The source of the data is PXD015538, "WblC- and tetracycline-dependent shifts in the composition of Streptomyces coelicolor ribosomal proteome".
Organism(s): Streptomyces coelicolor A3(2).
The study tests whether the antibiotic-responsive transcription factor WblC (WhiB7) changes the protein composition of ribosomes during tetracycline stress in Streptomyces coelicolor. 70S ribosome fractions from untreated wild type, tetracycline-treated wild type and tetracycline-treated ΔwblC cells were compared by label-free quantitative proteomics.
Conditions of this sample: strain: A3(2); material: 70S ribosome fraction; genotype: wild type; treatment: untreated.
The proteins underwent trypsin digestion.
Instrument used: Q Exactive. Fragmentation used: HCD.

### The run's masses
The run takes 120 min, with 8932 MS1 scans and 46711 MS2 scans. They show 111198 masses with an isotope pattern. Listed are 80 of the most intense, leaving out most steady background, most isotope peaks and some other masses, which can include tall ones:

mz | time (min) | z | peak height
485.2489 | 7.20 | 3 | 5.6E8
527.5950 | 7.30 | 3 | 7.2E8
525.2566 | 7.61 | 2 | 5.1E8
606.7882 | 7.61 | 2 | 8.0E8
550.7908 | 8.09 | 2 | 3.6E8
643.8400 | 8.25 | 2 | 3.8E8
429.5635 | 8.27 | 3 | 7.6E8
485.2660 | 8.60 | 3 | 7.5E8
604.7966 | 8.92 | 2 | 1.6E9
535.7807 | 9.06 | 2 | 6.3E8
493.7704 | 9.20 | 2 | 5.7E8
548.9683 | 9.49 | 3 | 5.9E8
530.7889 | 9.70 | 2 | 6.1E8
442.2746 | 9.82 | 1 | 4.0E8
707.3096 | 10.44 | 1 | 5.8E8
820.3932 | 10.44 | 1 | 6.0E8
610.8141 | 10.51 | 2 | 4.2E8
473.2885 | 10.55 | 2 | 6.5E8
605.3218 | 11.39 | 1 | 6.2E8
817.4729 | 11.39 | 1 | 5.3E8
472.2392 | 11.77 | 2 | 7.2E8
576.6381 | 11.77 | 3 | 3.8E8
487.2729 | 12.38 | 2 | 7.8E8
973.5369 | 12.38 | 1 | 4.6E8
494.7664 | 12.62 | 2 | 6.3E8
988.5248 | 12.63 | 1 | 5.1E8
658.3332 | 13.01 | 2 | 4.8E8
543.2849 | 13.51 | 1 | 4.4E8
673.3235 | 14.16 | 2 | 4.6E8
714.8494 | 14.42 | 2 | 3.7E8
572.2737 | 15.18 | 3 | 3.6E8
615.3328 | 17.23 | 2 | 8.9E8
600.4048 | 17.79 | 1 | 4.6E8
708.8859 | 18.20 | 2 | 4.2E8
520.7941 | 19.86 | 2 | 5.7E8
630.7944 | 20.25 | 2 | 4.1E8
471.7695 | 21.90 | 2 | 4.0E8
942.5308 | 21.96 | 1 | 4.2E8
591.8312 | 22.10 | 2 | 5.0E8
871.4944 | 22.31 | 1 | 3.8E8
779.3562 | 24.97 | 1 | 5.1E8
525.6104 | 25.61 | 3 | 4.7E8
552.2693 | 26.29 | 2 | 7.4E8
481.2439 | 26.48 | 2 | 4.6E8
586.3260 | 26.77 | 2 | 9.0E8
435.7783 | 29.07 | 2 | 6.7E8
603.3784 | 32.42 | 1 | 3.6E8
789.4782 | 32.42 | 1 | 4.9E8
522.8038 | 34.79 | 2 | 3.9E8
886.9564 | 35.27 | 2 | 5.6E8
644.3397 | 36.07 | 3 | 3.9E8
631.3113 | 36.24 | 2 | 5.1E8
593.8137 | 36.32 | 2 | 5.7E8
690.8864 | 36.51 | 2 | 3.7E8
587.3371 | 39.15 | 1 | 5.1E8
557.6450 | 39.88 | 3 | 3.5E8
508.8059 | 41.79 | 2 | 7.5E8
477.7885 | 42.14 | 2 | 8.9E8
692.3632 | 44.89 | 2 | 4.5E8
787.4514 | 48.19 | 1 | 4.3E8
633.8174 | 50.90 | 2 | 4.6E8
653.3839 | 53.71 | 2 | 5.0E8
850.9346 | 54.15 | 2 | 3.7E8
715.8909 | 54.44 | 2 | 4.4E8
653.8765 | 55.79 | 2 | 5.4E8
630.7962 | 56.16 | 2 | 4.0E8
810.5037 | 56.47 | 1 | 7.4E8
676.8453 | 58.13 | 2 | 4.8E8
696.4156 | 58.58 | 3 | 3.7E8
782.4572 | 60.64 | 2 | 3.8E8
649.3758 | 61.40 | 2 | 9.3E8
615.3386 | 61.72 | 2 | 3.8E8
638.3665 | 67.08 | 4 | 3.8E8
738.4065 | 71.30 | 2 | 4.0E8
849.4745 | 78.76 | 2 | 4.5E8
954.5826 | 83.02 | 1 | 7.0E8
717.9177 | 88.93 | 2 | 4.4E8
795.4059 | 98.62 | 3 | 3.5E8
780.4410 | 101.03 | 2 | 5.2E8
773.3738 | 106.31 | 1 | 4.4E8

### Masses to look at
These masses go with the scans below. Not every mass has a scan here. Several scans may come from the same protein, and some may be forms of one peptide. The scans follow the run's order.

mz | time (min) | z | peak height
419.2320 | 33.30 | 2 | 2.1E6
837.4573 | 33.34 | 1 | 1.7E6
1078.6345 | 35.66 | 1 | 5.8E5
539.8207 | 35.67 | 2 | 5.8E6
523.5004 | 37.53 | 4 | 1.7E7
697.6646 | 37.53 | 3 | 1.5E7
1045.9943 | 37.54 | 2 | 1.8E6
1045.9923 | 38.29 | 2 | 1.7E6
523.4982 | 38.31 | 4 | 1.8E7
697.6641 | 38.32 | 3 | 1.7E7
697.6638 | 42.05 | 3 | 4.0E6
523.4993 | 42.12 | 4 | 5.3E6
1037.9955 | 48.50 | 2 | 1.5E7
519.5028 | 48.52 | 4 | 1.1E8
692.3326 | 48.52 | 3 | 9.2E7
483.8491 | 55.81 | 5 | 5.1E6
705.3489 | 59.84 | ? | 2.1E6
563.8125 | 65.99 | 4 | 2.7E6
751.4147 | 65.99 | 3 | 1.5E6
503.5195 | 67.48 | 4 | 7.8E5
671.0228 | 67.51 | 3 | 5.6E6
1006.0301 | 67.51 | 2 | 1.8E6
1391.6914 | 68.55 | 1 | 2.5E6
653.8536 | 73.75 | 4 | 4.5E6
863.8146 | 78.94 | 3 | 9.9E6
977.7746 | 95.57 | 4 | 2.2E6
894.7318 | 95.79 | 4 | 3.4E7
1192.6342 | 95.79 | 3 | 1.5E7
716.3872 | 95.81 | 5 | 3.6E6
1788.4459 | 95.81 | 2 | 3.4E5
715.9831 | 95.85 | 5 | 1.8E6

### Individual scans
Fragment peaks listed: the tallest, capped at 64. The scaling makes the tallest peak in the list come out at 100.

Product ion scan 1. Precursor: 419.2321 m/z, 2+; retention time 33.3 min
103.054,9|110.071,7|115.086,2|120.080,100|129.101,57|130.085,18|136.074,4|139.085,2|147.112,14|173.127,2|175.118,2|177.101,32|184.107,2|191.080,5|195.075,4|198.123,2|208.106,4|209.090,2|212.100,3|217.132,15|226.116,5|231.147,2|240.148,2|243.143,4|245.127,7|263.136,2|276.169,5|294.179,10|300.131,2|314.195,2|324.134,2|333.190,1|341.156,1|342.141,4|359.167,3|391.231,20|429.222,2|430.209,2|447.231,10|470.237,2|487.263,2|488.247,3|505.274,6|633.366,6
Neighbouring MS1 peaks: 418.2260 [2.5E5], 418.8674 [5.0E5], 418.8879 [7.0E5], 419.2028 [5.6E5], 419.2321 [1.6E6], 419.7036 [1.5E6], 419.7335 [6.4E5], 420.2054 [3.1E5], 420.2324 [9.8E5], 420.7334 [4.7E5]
Call: GFKNPFK
Confidence: secure, 99%
Source protein: Large ribosomal subunit protein uL15 (rplO, P46787)
Matched peaks: 120.08: F immonium, 129.10: y1-H2O, 130.09: y1-NH3, 147.11: y1, 177.10: a2, 184.11: internal-NP-CO, 212.10: internal-NP, 217.13: internal-PF-CO, 243.14: internal-KN, 245.13: internal-PF, 276.17: y2-H2O, 294.18: y2, 333.19: b3, 359.17: internal-NPF, 391.23: y3, 429.22: b4-H2O, 430.21: b4-NH3, 447.23: b4, 487.26: y4-H2O, 488.25: y4-NH3, 505.27: y4, 633.37: y5

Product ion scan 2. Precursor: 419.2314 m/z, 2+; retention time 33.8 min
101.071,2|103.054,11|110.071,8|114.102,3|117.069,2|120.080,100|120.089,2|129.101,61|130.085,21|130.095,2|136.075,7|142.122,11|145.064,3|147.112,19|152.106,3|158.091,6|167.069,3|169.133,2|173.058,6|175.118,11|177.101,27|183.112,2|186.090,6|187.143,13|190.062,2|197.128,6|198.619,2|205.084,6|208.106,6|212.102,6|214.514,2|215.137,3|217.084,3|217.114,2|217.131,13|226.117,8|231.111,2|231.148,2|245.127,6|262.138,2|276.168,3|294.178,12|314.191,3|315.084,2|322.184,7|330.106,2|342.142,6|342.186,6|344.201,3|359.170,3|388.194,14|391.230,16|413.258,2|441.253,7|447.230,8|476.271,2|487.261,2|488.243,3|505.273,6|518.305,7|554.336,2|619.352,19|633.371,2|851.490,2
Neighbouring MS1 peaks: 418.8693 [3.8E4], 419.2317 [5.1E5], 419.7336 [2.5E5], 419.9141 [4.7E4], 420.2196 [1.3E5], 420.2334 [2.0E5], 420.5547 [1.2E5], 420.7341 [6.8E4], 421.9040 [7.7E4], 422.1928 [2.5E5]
The same precursor as scan 1. Shared peaks include that scan's b4, y1, y2, y3, y4 and y5.
Call: GFKNPFK
Confidence: secure, 99%
Source protein: Large ribosomal subunit protein uL15 (rplO, P46787)
Matched peaks: 120.08: F immonium, 129.10: y1-H2O, 130.09: y1-NH3, 147.11: y1, 177.10: a2, 276.17: y2-H2O, 294.18: y2, 359.17: internal-NPF, 391.23: y3, 447.23: b4, 487.26: y4-H2O, 488.24: y4-NH3, 505.27: y4, 633.37: y5

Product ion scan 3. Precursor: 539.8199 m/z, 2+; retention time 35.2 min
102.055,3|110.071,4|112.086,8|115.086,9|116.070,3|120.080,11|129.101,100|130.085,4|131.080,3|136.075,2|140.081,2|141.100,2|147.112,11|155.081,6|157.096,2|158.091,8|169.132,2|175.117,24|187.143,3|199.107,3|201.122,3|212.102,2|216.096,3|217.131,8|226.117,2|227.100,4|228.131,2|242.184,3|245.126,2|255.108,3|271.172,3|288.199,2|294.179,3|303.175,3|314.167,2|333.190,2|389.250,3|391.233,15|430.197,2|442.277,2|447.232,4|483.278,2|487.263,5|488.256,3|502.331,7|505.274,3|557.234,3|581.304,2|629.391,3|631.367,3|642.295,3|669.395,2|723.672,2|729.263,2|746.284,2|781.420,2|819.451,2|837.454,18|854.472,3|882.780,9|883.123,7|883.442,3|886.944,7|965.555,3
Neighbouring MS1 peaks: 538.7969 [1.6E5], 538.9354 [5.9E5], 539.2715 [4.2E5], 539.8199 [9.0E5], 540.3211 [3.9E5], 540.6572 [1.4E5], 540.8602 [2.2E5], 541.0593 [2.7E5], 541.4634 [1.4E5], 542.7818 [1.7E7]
Relative to scan 1, the neutral mass is about 241.18 Da heavier. Recurring here: scan 1's y1, y2, y3 and y4.
Call: LKGFKNPFK
Confidence: secure, 99%
Source protein: Large ribosomal subunit protein uL15 (rplO, P46787)
Matched peaks: 120.08: F immonium, 129.10: y1-H2O, 130.09: y1-NH3, 147.11: y1, 242.18: b2, 294.18: y2, 391.23: y3, 483.28: y8 2+, 487.26: y4-H2O, 505.27: y4, 837.45: y7, 965.56: y8

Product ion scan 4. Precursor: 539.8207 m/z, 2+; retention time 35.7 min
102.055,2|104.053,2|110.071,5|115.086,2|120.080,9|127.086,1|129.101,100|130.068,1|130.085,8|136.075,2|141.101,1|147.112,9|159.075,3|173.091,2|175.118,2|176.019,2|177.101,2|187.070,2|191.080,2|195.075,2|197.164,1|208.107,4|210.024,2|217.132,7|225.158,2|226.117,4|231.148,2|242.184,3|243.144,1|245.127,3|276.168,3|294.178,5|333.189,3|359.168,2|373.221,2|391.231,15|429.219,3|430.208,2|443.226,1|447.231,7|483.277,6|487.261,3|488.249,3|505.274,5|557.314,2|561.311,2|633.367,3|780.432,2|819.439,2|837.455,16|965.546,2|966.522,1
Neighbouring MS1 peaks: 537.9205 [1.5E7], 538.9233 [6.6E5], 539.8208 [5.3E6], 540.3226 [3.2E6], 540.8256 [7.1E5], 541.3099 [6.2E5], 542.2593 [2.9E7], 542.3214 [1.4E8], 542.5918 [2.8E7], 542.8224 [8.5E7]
Same precursor as scan 3. Shared peaks include that scan's b2, y1, y2, y3, y4, y7, y8 and y8 2+.
Call: LKGFKNPFK
Confidence: secure, 99%
Source protein: Large ribosomal subunit protein uL15 (rplO, P46787)
Matched peaks: 120.08: F immonium, 129.10: y1-H2O, 130.09: y1-NH3, 147.11: y1, 225.16: b2-NH3, 242.18: b2, 276.17: y2-H2O, 294.18: y2, 333.19: internal-KGF, 359.17: internal-NPF, 373.22: y3-H2O, 391.23: y3, 447.23: internal-GFKN, 483.28: y8 2+, 487.26: y4-H2O, 488.25: y4-NH3, 505.27: y4, 633.37: y5, 780.43: y6, 837.46: y7, 965.55: y8

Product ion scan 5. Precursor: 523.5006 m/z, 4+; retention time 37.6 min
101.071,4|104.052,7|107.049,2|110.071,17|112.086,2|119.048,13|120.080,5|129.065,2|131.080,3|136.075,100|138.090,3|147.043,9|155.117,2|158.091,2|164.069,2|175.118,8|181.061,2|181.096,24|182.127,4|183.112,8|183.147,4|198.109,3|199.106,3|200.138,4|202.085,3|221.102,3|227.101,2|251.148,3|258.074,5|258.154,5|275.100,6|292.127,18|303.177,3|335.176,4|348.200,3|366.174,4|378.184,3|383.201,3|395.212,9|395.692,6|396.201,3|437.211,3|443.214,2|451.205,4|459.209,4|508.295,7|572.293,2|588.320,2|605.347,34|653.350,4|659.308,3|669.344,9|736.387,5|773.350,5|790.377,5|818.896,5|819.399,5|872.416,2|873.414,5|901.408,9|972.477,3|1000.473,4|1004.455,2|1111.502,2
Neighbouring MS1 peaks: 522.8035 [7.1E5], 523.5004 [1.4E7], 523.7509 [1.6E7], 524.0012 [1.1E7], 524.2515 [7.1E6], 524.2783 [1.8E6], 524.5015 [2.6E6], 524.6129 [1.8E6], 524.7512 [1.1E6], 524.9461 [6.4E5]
Call: YQVPERFEGGQMPLHM[+15.9949]R
Confidence: probable, 90%
Source protein: Large ribosomal subunit protein uL15 (rplO, P46787)
Matched peaks: 101.07: Q immonium, 104.05: M immonium, 110.07: H immonium, 112.09: R-NH3 immonium, 120.08: F immonium, 136.08: Y immonium, 158.09: y1-NH3, 175.12: y1, 199.11: internal-PE-CO, 227.10: internal-PE, 251.15: internal-LH, 258.15: y2-CH4SO, 275.10: b2-NH3, 292.13: b2, 303.18: y5-CH4SO 2+, 335.18: y5 2+, 348.20: internal-PLH, 383.20: internal-PER, 395.21: y3-CH4SO, 459.21: y3, 508.30: y4-CH4SO, 572.29: y4, 605.35: y5-CH4SO, 659.31: internal-PERFE, 669.34: y5, 736.39: y6-CH4SO

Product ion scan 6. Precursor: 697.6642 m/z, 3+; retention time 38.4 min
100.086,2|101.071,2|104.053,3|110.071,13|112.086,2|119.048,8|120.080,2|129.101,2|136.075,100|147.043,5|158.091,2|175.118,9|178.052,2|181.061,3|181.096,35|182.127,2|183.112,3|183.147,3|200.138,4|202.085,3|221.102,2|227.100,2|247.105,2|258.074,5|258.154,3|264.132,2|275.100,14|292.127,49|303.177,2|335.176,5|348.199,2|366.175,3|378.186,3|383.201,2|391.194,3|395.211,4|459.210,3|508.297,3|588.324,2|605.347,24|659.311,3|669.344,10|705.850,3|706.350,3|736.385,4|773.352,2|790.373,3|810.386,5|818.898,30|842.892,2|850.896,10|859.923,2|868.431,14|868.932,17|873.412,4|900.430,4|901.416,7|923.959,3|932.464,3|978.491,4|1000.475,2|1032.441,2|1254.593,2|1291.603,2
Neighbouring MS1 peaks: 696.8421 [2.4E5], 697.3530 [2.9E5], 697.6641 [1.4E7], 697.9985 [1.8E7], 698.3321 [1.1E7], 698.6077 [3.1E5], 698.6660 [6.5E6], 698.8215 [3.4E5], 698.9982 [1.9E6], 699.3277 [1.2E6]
The same neutral mass as scan 5, in a different charge state. The peaks in common include scan 5's b2, y1, y3, y5 and y5 2+.
Call: YQVPERFEGGQMPLHM[+15.9949]R
Confidence: probable, 90%
Source protein: Large ribosomal subunit protein uL15 (rplO, P46787)
Matched peaks: 101.07: Q immonium, 104.05: M immonium, 110.07: H immonium, 112.09: R-NH3 immonium, 120.08: F immonium, 136.08: Y immonium, 158.09: y1-NH3, 175.12: y1, 227.10: internal-PE, 258.15: y2-CH4SO, 264.13: a2, 275.10: b2-NH3, 292.13: b2, 303.18: y5-CH4SO 2+, 335.18: y5 2+, 348.20: internal-PLH, 383.20: internal-PER, 391.19: b3, 395.21: y3-CH4SO, 459.21: y3, 508.30: y4-CH4SO, 605.35: y5-CH4SO, 659.31: internal-PERFE, 669.34: y5, 736.39: y6-CH4SO, 818.90: y14-CH4SO 2+, 850.90: y14 2+, 868.43: y15-CH4SO 2+, 868.93: y15-CH4SO 2+ M+1, 900.43: y15 2+, 978.49: y9-CH4SO, 1254.59: y11-CH4SO, 1291.60: b11

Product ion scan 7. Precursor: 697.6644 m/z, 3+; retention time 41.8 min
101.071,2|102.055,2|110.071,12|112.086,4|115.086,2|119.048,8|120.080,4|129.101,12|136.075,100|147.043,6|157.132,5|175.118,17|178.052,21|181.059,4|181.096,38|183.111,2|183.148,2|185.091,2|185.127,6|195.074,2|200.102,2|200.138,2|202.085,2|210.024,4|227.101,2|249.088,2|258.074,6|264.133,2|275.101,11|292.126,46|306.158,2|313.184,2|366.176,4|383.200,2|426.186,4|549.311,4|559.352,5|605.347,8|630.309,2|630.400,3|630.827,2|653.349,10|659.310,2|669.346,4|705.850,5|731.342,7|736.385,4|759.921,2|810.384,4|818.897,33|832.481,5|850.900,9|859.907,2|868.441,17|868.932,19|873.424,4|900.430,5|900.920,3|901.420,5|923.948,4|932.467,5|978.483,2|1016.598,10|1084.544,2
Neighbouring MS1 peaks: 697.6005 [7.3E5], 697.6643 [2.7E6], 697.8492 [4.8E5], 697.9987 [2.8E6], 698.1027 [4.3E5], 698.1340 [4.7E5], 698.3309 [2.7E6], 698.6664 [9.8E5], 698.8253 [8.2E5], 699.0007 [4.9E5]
Same precursor as scan 6, but 3 min later. A modification may sit on another residue here, which would move the fragments between the two sites. The peaks in common include that scan's b2, y1, y14 2+ and y15 2+.
Call: YQVPERFEGGQM[+15.9949]PLHMR
Confidence: probable, 90%
Source protein: Large ribosomal subunit protein uL15 (rplO, P46787)
Matched peaks: 101.07: Q immonium, 102.06: E immonium, 110.07: H immonium, 112.09: R-NH3 immonium, 120.08: F immonium, 136.08: Y immonium, 175.12: y1, 227.10: internal-PE, 264.13: a2, 275.10: b2-NH3, 292.13: b2, 306.16: y2, 383.20: internal-PER, 426.19: y3-NH3, 653.35: y5, 659.31: internal-PERFE, 736.39: y6-CH4SO, 818.90: y14-CH4SO 2+, 850.90: y14 2+, 900.43: y15 2+, 978.48: y9-CH4SO

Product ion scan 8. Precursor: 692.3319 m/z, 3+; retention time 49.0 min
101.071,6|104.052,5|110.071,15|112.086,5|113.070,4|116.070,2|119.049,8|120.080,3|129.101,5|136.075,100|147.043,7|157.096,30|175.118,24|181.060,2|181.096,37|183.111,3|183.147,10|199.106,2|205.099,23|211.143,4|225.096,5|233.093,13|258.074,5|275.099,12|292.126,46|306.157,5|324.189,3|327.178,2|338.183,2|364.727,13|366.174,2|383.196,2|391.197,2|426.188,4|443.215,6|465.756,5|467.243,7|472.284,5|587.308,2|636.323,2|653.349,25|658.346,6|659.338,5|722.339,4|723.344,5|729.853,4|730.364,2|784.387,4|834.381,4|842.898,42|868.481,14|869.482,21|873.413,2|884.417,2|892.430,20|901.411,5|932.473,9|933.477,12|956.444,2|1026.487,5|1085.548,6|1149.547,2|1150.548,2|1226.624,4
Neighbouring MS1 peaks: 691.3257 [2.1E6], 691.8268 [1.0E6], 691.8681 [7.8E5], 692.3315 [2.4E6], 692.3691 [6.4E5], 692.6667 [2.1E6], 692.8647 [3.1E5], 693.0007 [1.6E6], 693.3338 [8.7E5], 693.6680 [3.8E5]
Compared with scan 6, the neutral mass is about 16.00 Da lighter. Shared peaks include scan 6's b2, b3 and y1. Moved by the same mass, divided by the ion's charge: that scan's y3 to 443.22, y5 to 653.35, y5 2+ to 327.18, y14 2+ to 842.90, y15 2+ to 892.43.
Call: YQVPERFEGGQMPLHMR
Confidence: secure, 99%
Source protein: Large ribosomal subunit protein uL15 (rplO, P46787)
Matched peaks: 101.07: Q immonium, 104.05: M immonium, 110.07: H immonium, 112.09: R-NH3 immonium, 120.08: F immonium, 136.08: Y immonium, 175.12: y1, 183.15: internal-PL-CO, 211.14: internal-PL, 275.10: b2-NH3, 292.13: b2, 306.16: y2, 327.18: y5 2+, 391.20: b3, 426.19: y3-NH3, 443.22: y3, 636.32: y5-NH3, 653.35: y5, 729.85: y12 2+, 784.39: y6, 834.38: y14-NH3 2+, 842.90: y14 2+, 892.43: y15 2+, 1026.49: y9

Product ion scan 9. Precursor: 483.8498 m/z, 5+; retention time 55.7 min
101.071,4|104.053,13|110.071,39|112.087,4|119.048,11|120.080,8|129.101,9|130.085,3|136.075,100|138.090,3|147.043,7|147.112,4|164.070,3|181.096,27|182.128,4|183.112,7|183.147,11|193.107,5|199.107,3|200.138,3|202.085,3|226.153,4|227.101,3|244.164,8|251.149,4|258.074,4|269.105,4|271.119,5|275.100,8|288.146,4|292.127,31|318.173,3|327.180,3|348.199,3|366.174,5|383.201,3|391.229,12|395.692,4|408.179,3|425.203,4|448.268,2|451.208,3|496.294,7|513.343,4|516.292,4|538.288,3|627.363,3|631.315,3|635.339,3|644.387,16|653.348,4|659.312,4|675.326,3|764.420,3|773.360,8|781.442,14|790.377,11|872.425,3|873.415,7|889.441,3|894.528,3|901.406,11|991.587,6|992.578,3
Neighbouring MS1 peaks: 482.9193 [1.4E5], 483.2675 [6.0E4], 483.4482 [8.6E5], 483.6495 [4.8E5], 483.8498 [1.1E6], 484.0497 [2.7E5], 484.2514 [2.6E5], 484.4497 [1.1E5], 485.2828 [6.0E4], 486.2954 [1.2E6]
Call: YQVPERFEGGQMPLHMRLPK with an M+2 precursor
Confidence: probable, 90%
Source protein: Large ribosomal subunit protein uL15 (rplO, P46787)
Matched peaks: 101.07: Q immonium, 104.05: M immonium, 110.07: H immonium, 112.09: R-NH3 immonium, 120.08: F immonium, 129.10: y1-H2O, 130.09: y1-NH3, 136.08: Y immonium, 147.11: y1, 199.11: internal-PE-CO, 226.15: y2-H2O, 227.10: internal-PE, 244.16: y2, 251.15: internal-LH, 269.11: internal-HM, 275.10: b2-NH3, 288.15: internal-MR, 292.13: b2, 348.20: internal-PLH, 383.20: internal-PER, 391.23: y6 2+, 425.20: internal-HMR, 496.29: y8 2+, 513.34: y4, 538.29: internal-LHMR, 627.36: y5-NH3, 635.34: internal-PLHMR, 644.39: y5, 659.31: internal-PERFE, 764.42: y6-NH3, 781.44: y6, 894.53: y7, 991.59: y8

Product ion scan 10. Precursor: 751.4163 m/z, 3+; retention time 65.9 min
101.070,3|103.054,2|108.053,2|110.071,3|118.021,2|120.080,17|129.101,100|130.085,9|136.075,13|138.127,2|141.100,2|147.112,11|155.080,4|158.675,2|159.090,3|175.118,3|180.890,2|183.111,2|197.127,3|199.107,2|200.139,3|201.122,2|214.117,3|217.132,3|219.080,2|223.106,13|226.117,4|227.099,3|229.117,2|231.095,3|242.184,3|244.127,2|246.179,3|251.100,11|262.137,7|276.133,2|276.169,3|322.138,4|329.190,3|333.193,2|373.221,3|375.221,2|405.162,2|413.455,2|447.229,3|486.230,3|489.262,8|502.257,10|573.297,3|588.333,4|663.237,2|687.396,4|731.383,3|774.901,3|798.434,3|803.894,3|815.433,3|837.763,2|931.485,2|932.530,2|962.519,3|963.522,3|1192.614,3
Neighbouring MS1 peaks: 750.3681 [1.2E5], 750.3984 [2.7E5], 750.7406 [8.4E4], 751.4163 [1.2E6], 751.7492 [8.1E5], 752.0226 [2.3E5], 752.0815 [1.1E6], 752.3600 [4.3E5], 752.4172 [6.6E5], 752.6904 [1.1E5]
Call: LKGFKNPFKTEFQVVNLDK
Confidence: secure, 99%
Source protein: Large ribosomal subunit protein uL15 (rplO, P46787)
Matched peaks: 101.07: Q immonium, 120.08: F immonium, 129.10: y1-H2O, 130.09: y1-NH3, 141.10: b3-H2O 2+, 147.11: y1, 242.18: b2, 244.13: y2-H2O, 262.14: y2, 373.22: internal-PFK, 375.22: y3, 447.23: internal-GFKN, 489.26: y4, 588.33: y5, 687.40: y6, 774.90: b13-NH3 2+, 798.43: y7-NH3, 932.53: b8, 962.52: y8, 963.52: y8 M+1, 1192.61: y10

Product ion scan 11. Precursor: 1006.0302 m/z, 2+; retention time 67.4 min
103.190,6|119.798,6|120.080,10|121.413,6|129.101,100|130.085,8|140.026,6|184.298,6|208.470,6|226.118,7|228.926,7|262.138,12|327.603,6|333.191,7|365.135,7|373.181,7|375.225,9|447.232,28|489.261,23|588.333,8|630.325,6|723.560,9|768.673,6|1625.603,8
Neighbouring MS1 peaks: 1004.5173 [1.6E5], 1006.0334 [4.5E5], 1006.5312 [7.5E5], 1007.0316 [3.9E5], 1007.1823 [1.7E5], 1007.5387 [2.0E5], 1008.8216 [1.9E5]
Compared with scan 10, this peptide measures about 241.18 Da lighter. Recurring here: that scan's y2, y3, y4 and y5.
Call: GFKNPFKTEFQVVNLDK
Confidence: probable, 90%
Source protein: Large ribosomal subunit protein uL15 (rplO, P46787)
Matched peaks: 120.08: F immonium, 129.10: y1-H2O, 130.09: y1-NH3, 262.14: y2, 333.19: b3, 375.23: y3, 447.23: b4, 489.26: y4, 588.33: y5

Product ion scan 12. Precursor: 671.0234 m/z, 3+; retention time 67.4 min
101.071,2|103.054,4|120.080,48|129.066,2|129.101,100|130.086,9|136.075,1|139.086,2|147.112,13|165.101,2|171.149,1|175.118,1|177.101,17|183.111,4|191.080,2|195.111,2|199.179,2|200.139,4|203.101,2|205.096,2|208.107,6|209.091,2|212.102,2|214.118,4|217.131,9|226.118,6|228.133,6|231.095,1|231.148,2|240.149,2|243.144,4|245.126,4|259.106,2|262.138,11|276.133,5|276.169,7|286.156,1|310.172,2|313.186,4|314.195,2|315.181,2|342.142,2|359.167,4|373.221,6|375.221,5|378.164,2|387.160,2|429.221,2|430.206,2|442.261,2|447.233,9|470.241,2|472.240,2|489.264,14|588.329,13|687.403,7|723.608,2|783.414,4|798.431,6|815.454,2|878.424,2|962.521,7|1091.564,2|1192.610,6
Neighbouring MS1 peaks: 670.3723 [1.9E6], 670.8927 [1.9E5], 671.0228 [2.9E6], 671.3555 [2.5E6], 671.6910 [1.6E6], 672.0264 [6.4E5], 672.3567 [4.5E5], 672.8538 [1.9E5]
The same neutral mass as scan 11, in a different charge state and at about the same time. Shared peaks include scan 11's b4, y2, y3, y4 and y5.
Call: GFKNPFKTEFQVVNLDK
Confidence: secure, 99%
Source protein: Large ribosomal subunit protein uL15 (rplO, P46787)
Matched peaks: 101.07: Q immonium, 120.08: F immonium, 129.10: y1-H2O, 130.09: y1-NH3, 147.11: y1, 177.10: a2, 200.14: internal-QV-CO, 203.10: internal-TE-CO, 205.10: b2, 212.10: internal-NP, 214.12: internal-VN, 217.13: internal-PF-CO, 228.13: internal-QV, 231.10: internal-TE, 243.14: internal-KN, 245.13: internal-PF, 262.14: y2, 276.13: internal-FQ, 276.17: internal-FK, 286.16: y5-NH3 2+, 313.19: internal-VVN, 315.18: b3-H2O, 359.17: internal-NPF, 373.22: internal-PFK, 375.22: y3, 378.16: internal-TEF, 429.22: b4-H2O, 430.21: b4-NH3, 447.23: b4, 472.24: y4-NH3, 489.26: y4, 588.33: y5, 687.40: y6, 798.43: y7-NH3, 815.45: y7, 962.52: y8, 1091.56: y9, 1192.61: y10

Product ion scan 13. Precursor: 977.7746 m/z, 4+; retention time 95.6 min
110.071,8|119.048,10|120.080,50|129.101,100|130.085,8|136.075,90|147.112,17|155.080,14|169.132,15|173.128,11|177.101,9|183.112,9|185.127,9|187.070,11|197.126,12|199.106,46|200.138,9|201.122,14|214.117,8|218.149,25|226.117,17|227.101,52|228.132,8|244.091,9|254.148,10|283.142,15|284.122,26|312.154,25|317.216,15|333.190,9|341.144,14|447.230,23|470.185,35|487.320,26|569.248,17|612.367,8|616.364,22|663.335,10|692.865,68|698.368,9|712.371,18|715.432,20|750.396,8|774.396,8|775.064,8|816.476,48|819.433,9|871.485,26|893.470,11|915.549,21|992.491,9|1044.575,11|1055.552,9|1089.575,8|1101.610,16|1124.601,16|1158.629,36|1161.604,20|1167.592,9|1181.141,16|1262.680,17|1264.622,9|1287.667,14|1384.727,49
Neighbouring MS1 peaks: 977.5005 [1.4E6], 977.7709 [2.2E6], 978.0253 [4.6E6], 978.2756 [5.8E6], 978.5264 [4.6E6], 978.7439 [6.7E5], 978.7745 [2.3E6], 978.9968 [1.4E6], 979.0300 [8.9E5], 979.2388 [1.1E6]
Against scan 1, the neutral mass is about 3070.62 Da heavier. Recurring here: scan 1's b3, b4 and y1.
Call: GFKNPFKTEFQVVNLDKLAALYPEGGEVTVEGLVAK
Confidence: secure, 99%
Source protein: Large ribosomal subunit protein uL15 (rplO, P46787)
Matched peaks: 120.08: F immonium, 129.10: y1-H2O, 130.09: y1-NH3, 136.08: Y immonium, 147.11: y1, 177.10: a2, 185.13: internal-LA, 187.07: internal-EG, 199.11: internal-PE-CO, 200.14: y2-H2O, 201.12: y2-NH3, 214.12: internal-VN, 218.15: y2, 227.10: internal-PE, 228.13: internal-QV, 244.09: internal-EGG, 284.12: internal-PEG, 317.22: y3, 333.19: b3, 341.14: internal-PEGG, 447.23: b4, 470.19: internal-PEGGE, 487.32: y5, 616.36: y6, 692.87: y14 2+, 712.37: b12 2+, 715.43: y7, 774.40: y15 2+, 816.48: y8, 893.47: y18-NH3 2+, 915.55: y9, 1044.58: y10, 1101.61: y11, 1124.60: b20 2+, 1158.63: y12, 1181.14: b21 2+, 1262.68: b22 2+, 1287.67: y13, 1384.73: y14

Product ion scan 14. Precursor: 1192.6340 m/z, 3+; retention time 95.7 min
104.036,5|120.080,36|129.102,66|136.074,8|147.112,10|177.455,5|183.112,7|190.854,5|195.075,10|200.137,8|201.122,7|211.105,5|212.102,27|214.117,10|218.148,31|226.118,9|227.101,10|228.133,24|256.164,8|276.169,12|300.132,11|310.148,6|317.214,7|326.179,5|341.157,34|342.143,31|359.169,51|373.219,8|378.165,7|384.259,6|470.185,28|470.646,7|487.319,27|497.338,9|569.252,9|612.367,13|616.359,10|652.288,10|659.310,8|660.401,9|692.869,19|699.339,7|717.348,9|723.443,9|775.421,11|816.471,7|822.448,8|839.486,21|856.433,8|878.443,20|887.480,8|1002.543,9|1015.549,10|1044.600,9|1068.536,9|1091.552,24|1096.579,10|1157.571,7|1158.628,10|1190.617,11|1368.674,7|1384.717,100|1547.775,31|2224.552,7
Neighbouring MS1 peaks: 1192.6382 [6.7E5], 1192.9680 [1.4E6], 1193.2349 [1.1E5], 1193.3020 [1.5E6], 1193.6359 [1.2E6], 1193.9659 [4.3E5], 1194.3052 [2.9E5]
Compared with scan 13, this peptide measures about 332.19 Da lighter. Shared peaks include scan 13's y2, y3, y5, y6, y8, y12, y14 and y14 2+. Moved by the same mass, divided by the ion's charge: scan 13's b22 2+ to 1096.58 (b19 2+ here).
Call: NPFKTEFQVVNLDKLAALYPEGGEVTVEGLVAK
Confidence: secure, 99%
Source protein: Large ribosomal subunit protein uL15 (rplO, P46787)
Matched peaks: 120.08: F immonium, 129.10: y1-H2O, 136.07: Y immonium, 147.11: y1, 195.08: b2-NH3, 200.14: y2-H2O, 201.12: y2-NH3, 212.10: b2, 214.12: internal-VN, 218.15: y2, 227.10: internal-PE, 228.13: internal-QV, 256.16: internal-LAA, 276.17: internal-FK, 317.21: y3, 341.16: b3-H2O, 342.14: b3-NH3, 359.17: b3, 373.22: internal-PFK, 378.17: internal-TEF, 384.26: internal-KLAA, 470.19: internal-PEGGE, 487.32: y5, 569.25: internal-PEGGEV, 616.36: y6, 692.87: y14 2+, 699.34: b6-H2O, 717.35: b6, 816.47: y8, 887.48: b15 2+, 1044.60: y10, 1091.55: b9, 1096.58: b19 2+, 1158.63: y12, 1190.62: b10, 1384.72: y14, 1547.78: y15

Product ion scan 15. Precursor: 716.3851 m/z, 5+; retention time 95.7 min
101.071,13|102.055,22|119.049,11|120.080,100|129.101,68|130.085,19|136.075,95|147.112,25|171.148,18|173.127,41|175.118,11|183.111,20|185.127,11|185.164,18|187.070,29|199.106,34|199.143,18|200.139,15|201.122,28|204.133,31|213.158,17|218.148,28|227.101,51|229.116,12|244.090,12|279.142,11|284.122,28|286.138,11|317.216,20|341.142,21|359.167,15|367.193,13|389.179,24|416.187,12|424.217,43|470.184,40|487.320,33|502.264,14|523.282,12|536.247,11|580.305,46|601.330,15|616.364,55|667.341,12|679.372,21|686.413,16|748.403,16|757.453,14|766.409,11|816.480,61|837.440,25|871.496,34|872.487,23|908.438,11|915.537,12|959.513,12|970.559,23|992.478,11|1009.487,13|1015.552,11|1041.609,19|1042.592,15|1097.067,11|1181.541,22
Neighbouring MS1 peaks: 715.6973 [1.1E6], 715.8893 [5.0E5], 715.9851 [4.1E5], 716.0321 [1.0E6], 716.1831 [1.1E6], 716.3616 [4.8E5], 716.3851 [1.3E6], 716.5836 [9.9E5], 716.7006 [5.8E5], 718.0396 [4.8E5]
Call: NPFKTEFQVVNLDKLAALYPEGGEVTVEGLVAK with an M+2 precursor
Confidence: uncertain, 50%
Also possible: NPFKTEFQVVN[+0.9840]LDKLAALYPEGGEVTVEGLVAK with an M+1 precursor (outside chance, 35%)
The extra dalton could be deamidation or an isotope peak.
Source protein: Large ribosomal subunit protein uL15 (rplO, P46787)
Matched peaks (top candidate): 101.07: Q immonium, 102.06: E immonium, 120.08: F immonium, 129.10: y1-H2O, 130.09: y1-NH3, 136.08: Y immonium, 147.11: y1, 200.14: y2-H2O, 201.12: y2-NH3, 218.15: y2, 244.09: internal-EGG, 284.12: internal-PEG, 286.14: internal-GEV, 317.22: y3, 341.14: internal-PEGG, 359.17: b3, 470.18: internal-PEGGE, 487.32: y5, 616.36: y6, 816.48: y8, 915.54: y9, 992.48: b8

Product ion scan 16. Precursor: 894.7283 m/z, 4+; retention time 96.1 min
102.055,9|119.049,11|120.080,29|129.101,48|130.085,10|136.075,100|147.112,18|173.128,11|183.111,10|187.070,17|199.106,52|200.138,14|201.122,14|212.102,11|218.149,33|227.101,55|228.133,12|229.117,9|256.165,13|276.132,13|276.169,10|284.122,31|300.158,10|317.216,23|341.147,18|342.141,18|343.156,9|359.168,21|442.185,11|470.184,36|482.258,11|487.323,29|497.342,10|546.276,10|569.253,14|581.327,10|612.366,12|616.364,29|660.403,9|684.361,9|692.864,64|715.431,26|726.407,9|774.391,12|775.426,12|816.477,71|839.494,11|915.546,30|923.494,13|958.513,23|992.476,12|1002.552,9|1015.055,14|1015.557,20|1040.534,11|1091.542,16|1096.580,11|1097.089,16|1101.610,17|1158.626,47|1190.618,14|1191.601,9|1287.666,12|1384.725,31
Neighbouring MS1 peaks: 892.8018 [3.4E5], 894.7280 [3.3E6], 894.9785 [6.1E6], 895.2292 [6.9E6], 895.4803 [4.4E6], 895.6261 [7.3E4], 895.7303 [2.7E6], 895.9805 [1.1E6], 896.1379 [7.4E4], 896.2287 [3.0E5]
The same neutral mass as scan 14, at another charge and at about the same time. Shared peaks include scan 14's y2, y3, y5, y6, y8, y12, y14 and y14 2+.
Call: NPFKTEFQVVNLDKLAALYPEGGEVTVEGLVAK
Confidence: secure, 98%
Source protein: Large ribosomal subunit protein uL15 (rplO, P46787)
Matched peaks: 102.06: E immonium, 120.08: F immonium, 129.10: y1-H2O, 130.09: y1-NH3, 136.08: Y immonium, 147.11: y1, 187.07: internal-EG, 199.11: internal-PE-CO, 200.14: y2-H2O, 201.12: y2-NH3, 212.10: b2, 218.15: y2, 227.10: internal-PE, 228.13: internal-QV, 229.12: internal-LD, 256.17: internal-LAA, 276.13: internal-FQ, 276.17: internal-FK, 284.12: internal-PEG, 317.22: y3, 342.14: b3-NH3, 343.16: internal-NLD, 359.17: b3, 470.18: internal-PEGGE, 487.32: y5, 546.28: b9 2+, 569.25: internal-PEGGEV, 616.36: y6, 692.86: y14 2+, 715.43: y7, 774.39: y15 2+, 816.48: y8, 915.55: y9, 958.51: b17 2+, 992.48: b8, 1015.06: b18 2+, 1015.56: b18 2+ M+1, 1091.54: b9, 1096.58: b19 2+, 1097.09: b19 2+ M+1, 1101.61: y11, 1158.63: y12, 1190.62: b10, 1287.67: y13, 1384.73: y14

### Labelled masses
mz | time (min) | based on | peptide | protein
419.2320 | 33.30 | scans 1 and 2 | GFKNPFK | rplO
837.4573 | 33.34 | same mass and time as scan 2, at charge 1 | GFKNPFK | rplO
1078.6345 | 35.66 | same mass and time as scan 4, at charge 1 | LKGFKNPFK | rplO
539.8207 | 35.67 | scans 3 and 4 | LKGFKNPFK | rplO
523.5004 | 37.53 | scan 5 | YQVPERFEGGQMPLHM[+15.9949]R | rplO
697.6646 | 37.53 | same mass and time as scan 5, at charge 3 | YQVPERFEGGQMPLHM[+15.9949]R | rplO
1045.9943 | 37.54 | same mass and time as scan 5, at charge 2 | YQVPERFEGGQMPLHM[+15.9949]R | rplO
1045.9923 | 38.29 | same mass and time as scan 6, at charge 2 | YQVPERFEGGQMPLHM[+15.9949]R | rplO
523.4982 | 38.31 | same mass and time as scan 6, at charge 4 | YQVPERFEGGQMPLHM[+15.9949]R | rplO
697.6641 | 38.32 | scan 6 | YQVPERFEGGQMPLHM[+15.9949]R | rplO
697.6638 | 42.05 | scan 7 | YQVPERFEGGQM[+15.9949]PLHMR | rplO
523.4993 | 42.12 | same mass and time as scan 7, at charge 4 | YQVPERFEGGQM[+15.9949]PLHMR | rplO
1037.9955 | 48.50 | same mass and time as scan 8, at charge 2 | YQVPERFEGGQMPLHMR | rplO
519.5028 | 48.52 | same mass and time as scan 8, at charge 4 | YQVPERFEGGQMPLHMR | rplO
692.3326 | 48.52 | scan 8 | YQVPERFEGGQMPLHMR | rplO
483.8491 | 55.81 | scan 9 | YQVPERFEGGQMPLHMRLPK with an M+2 precursor | rplO
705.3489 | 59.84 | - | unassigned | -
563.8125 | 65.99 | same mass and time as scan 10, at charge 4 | LKGFKNPFKTEFQVVNLDK | rplO
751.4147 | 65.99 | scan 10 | LKGFKNPFKTEFQVVNLDK | rplO
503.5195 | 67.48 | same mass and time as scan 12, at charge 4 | GFKNPFKTEFQVVNLDK | rplO
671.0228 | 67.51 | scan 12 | GFKNPFKTEFQVVNLDK | rplO
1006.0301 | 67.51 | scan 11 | GFKNPFKTEFQVVNLDK | rplO
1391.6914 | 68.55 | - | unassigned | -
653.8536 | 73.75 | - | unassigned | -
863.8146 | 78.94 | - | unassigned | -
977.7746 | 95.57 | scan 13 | GFKNPFKTEFQVVNLDKLAALYPEGGEVTVEGLVAK | rplO
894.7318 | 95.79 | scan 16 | NPFKTEFQVVNLDKLAALYPEGGEVTVEGLVAK | rplO
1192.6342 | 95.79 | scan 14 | NPFKTEFQVVNLDKLAALYPEGGEVTVEGLVAK | rplO
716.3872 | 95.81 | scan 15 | NPFKTEFQVVNLDKLAALYPEGGEVTVEGLVAK with an M+2 precursor (uncertain) | rplO
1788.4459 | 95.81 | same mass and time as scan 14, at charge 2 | NPFKTEFQVVNLDKLAALYPEGGEVTVEGLVAK | rplO
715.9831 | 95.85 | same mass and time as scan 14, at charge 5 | NPFKTEFQVVNLDKLAALYPEGGEVTVEGLVAK | rplO

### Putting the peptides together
- Scans 1, 2, 3, 4, 5, 6, 7, 8, 9, 10, 11, 12, 13, 14, 15 and 16: 8 peptides of Large ribosomal subunit protein uL15 (rplO, P46787). These scans cover residues 47-104 of its 151 residues.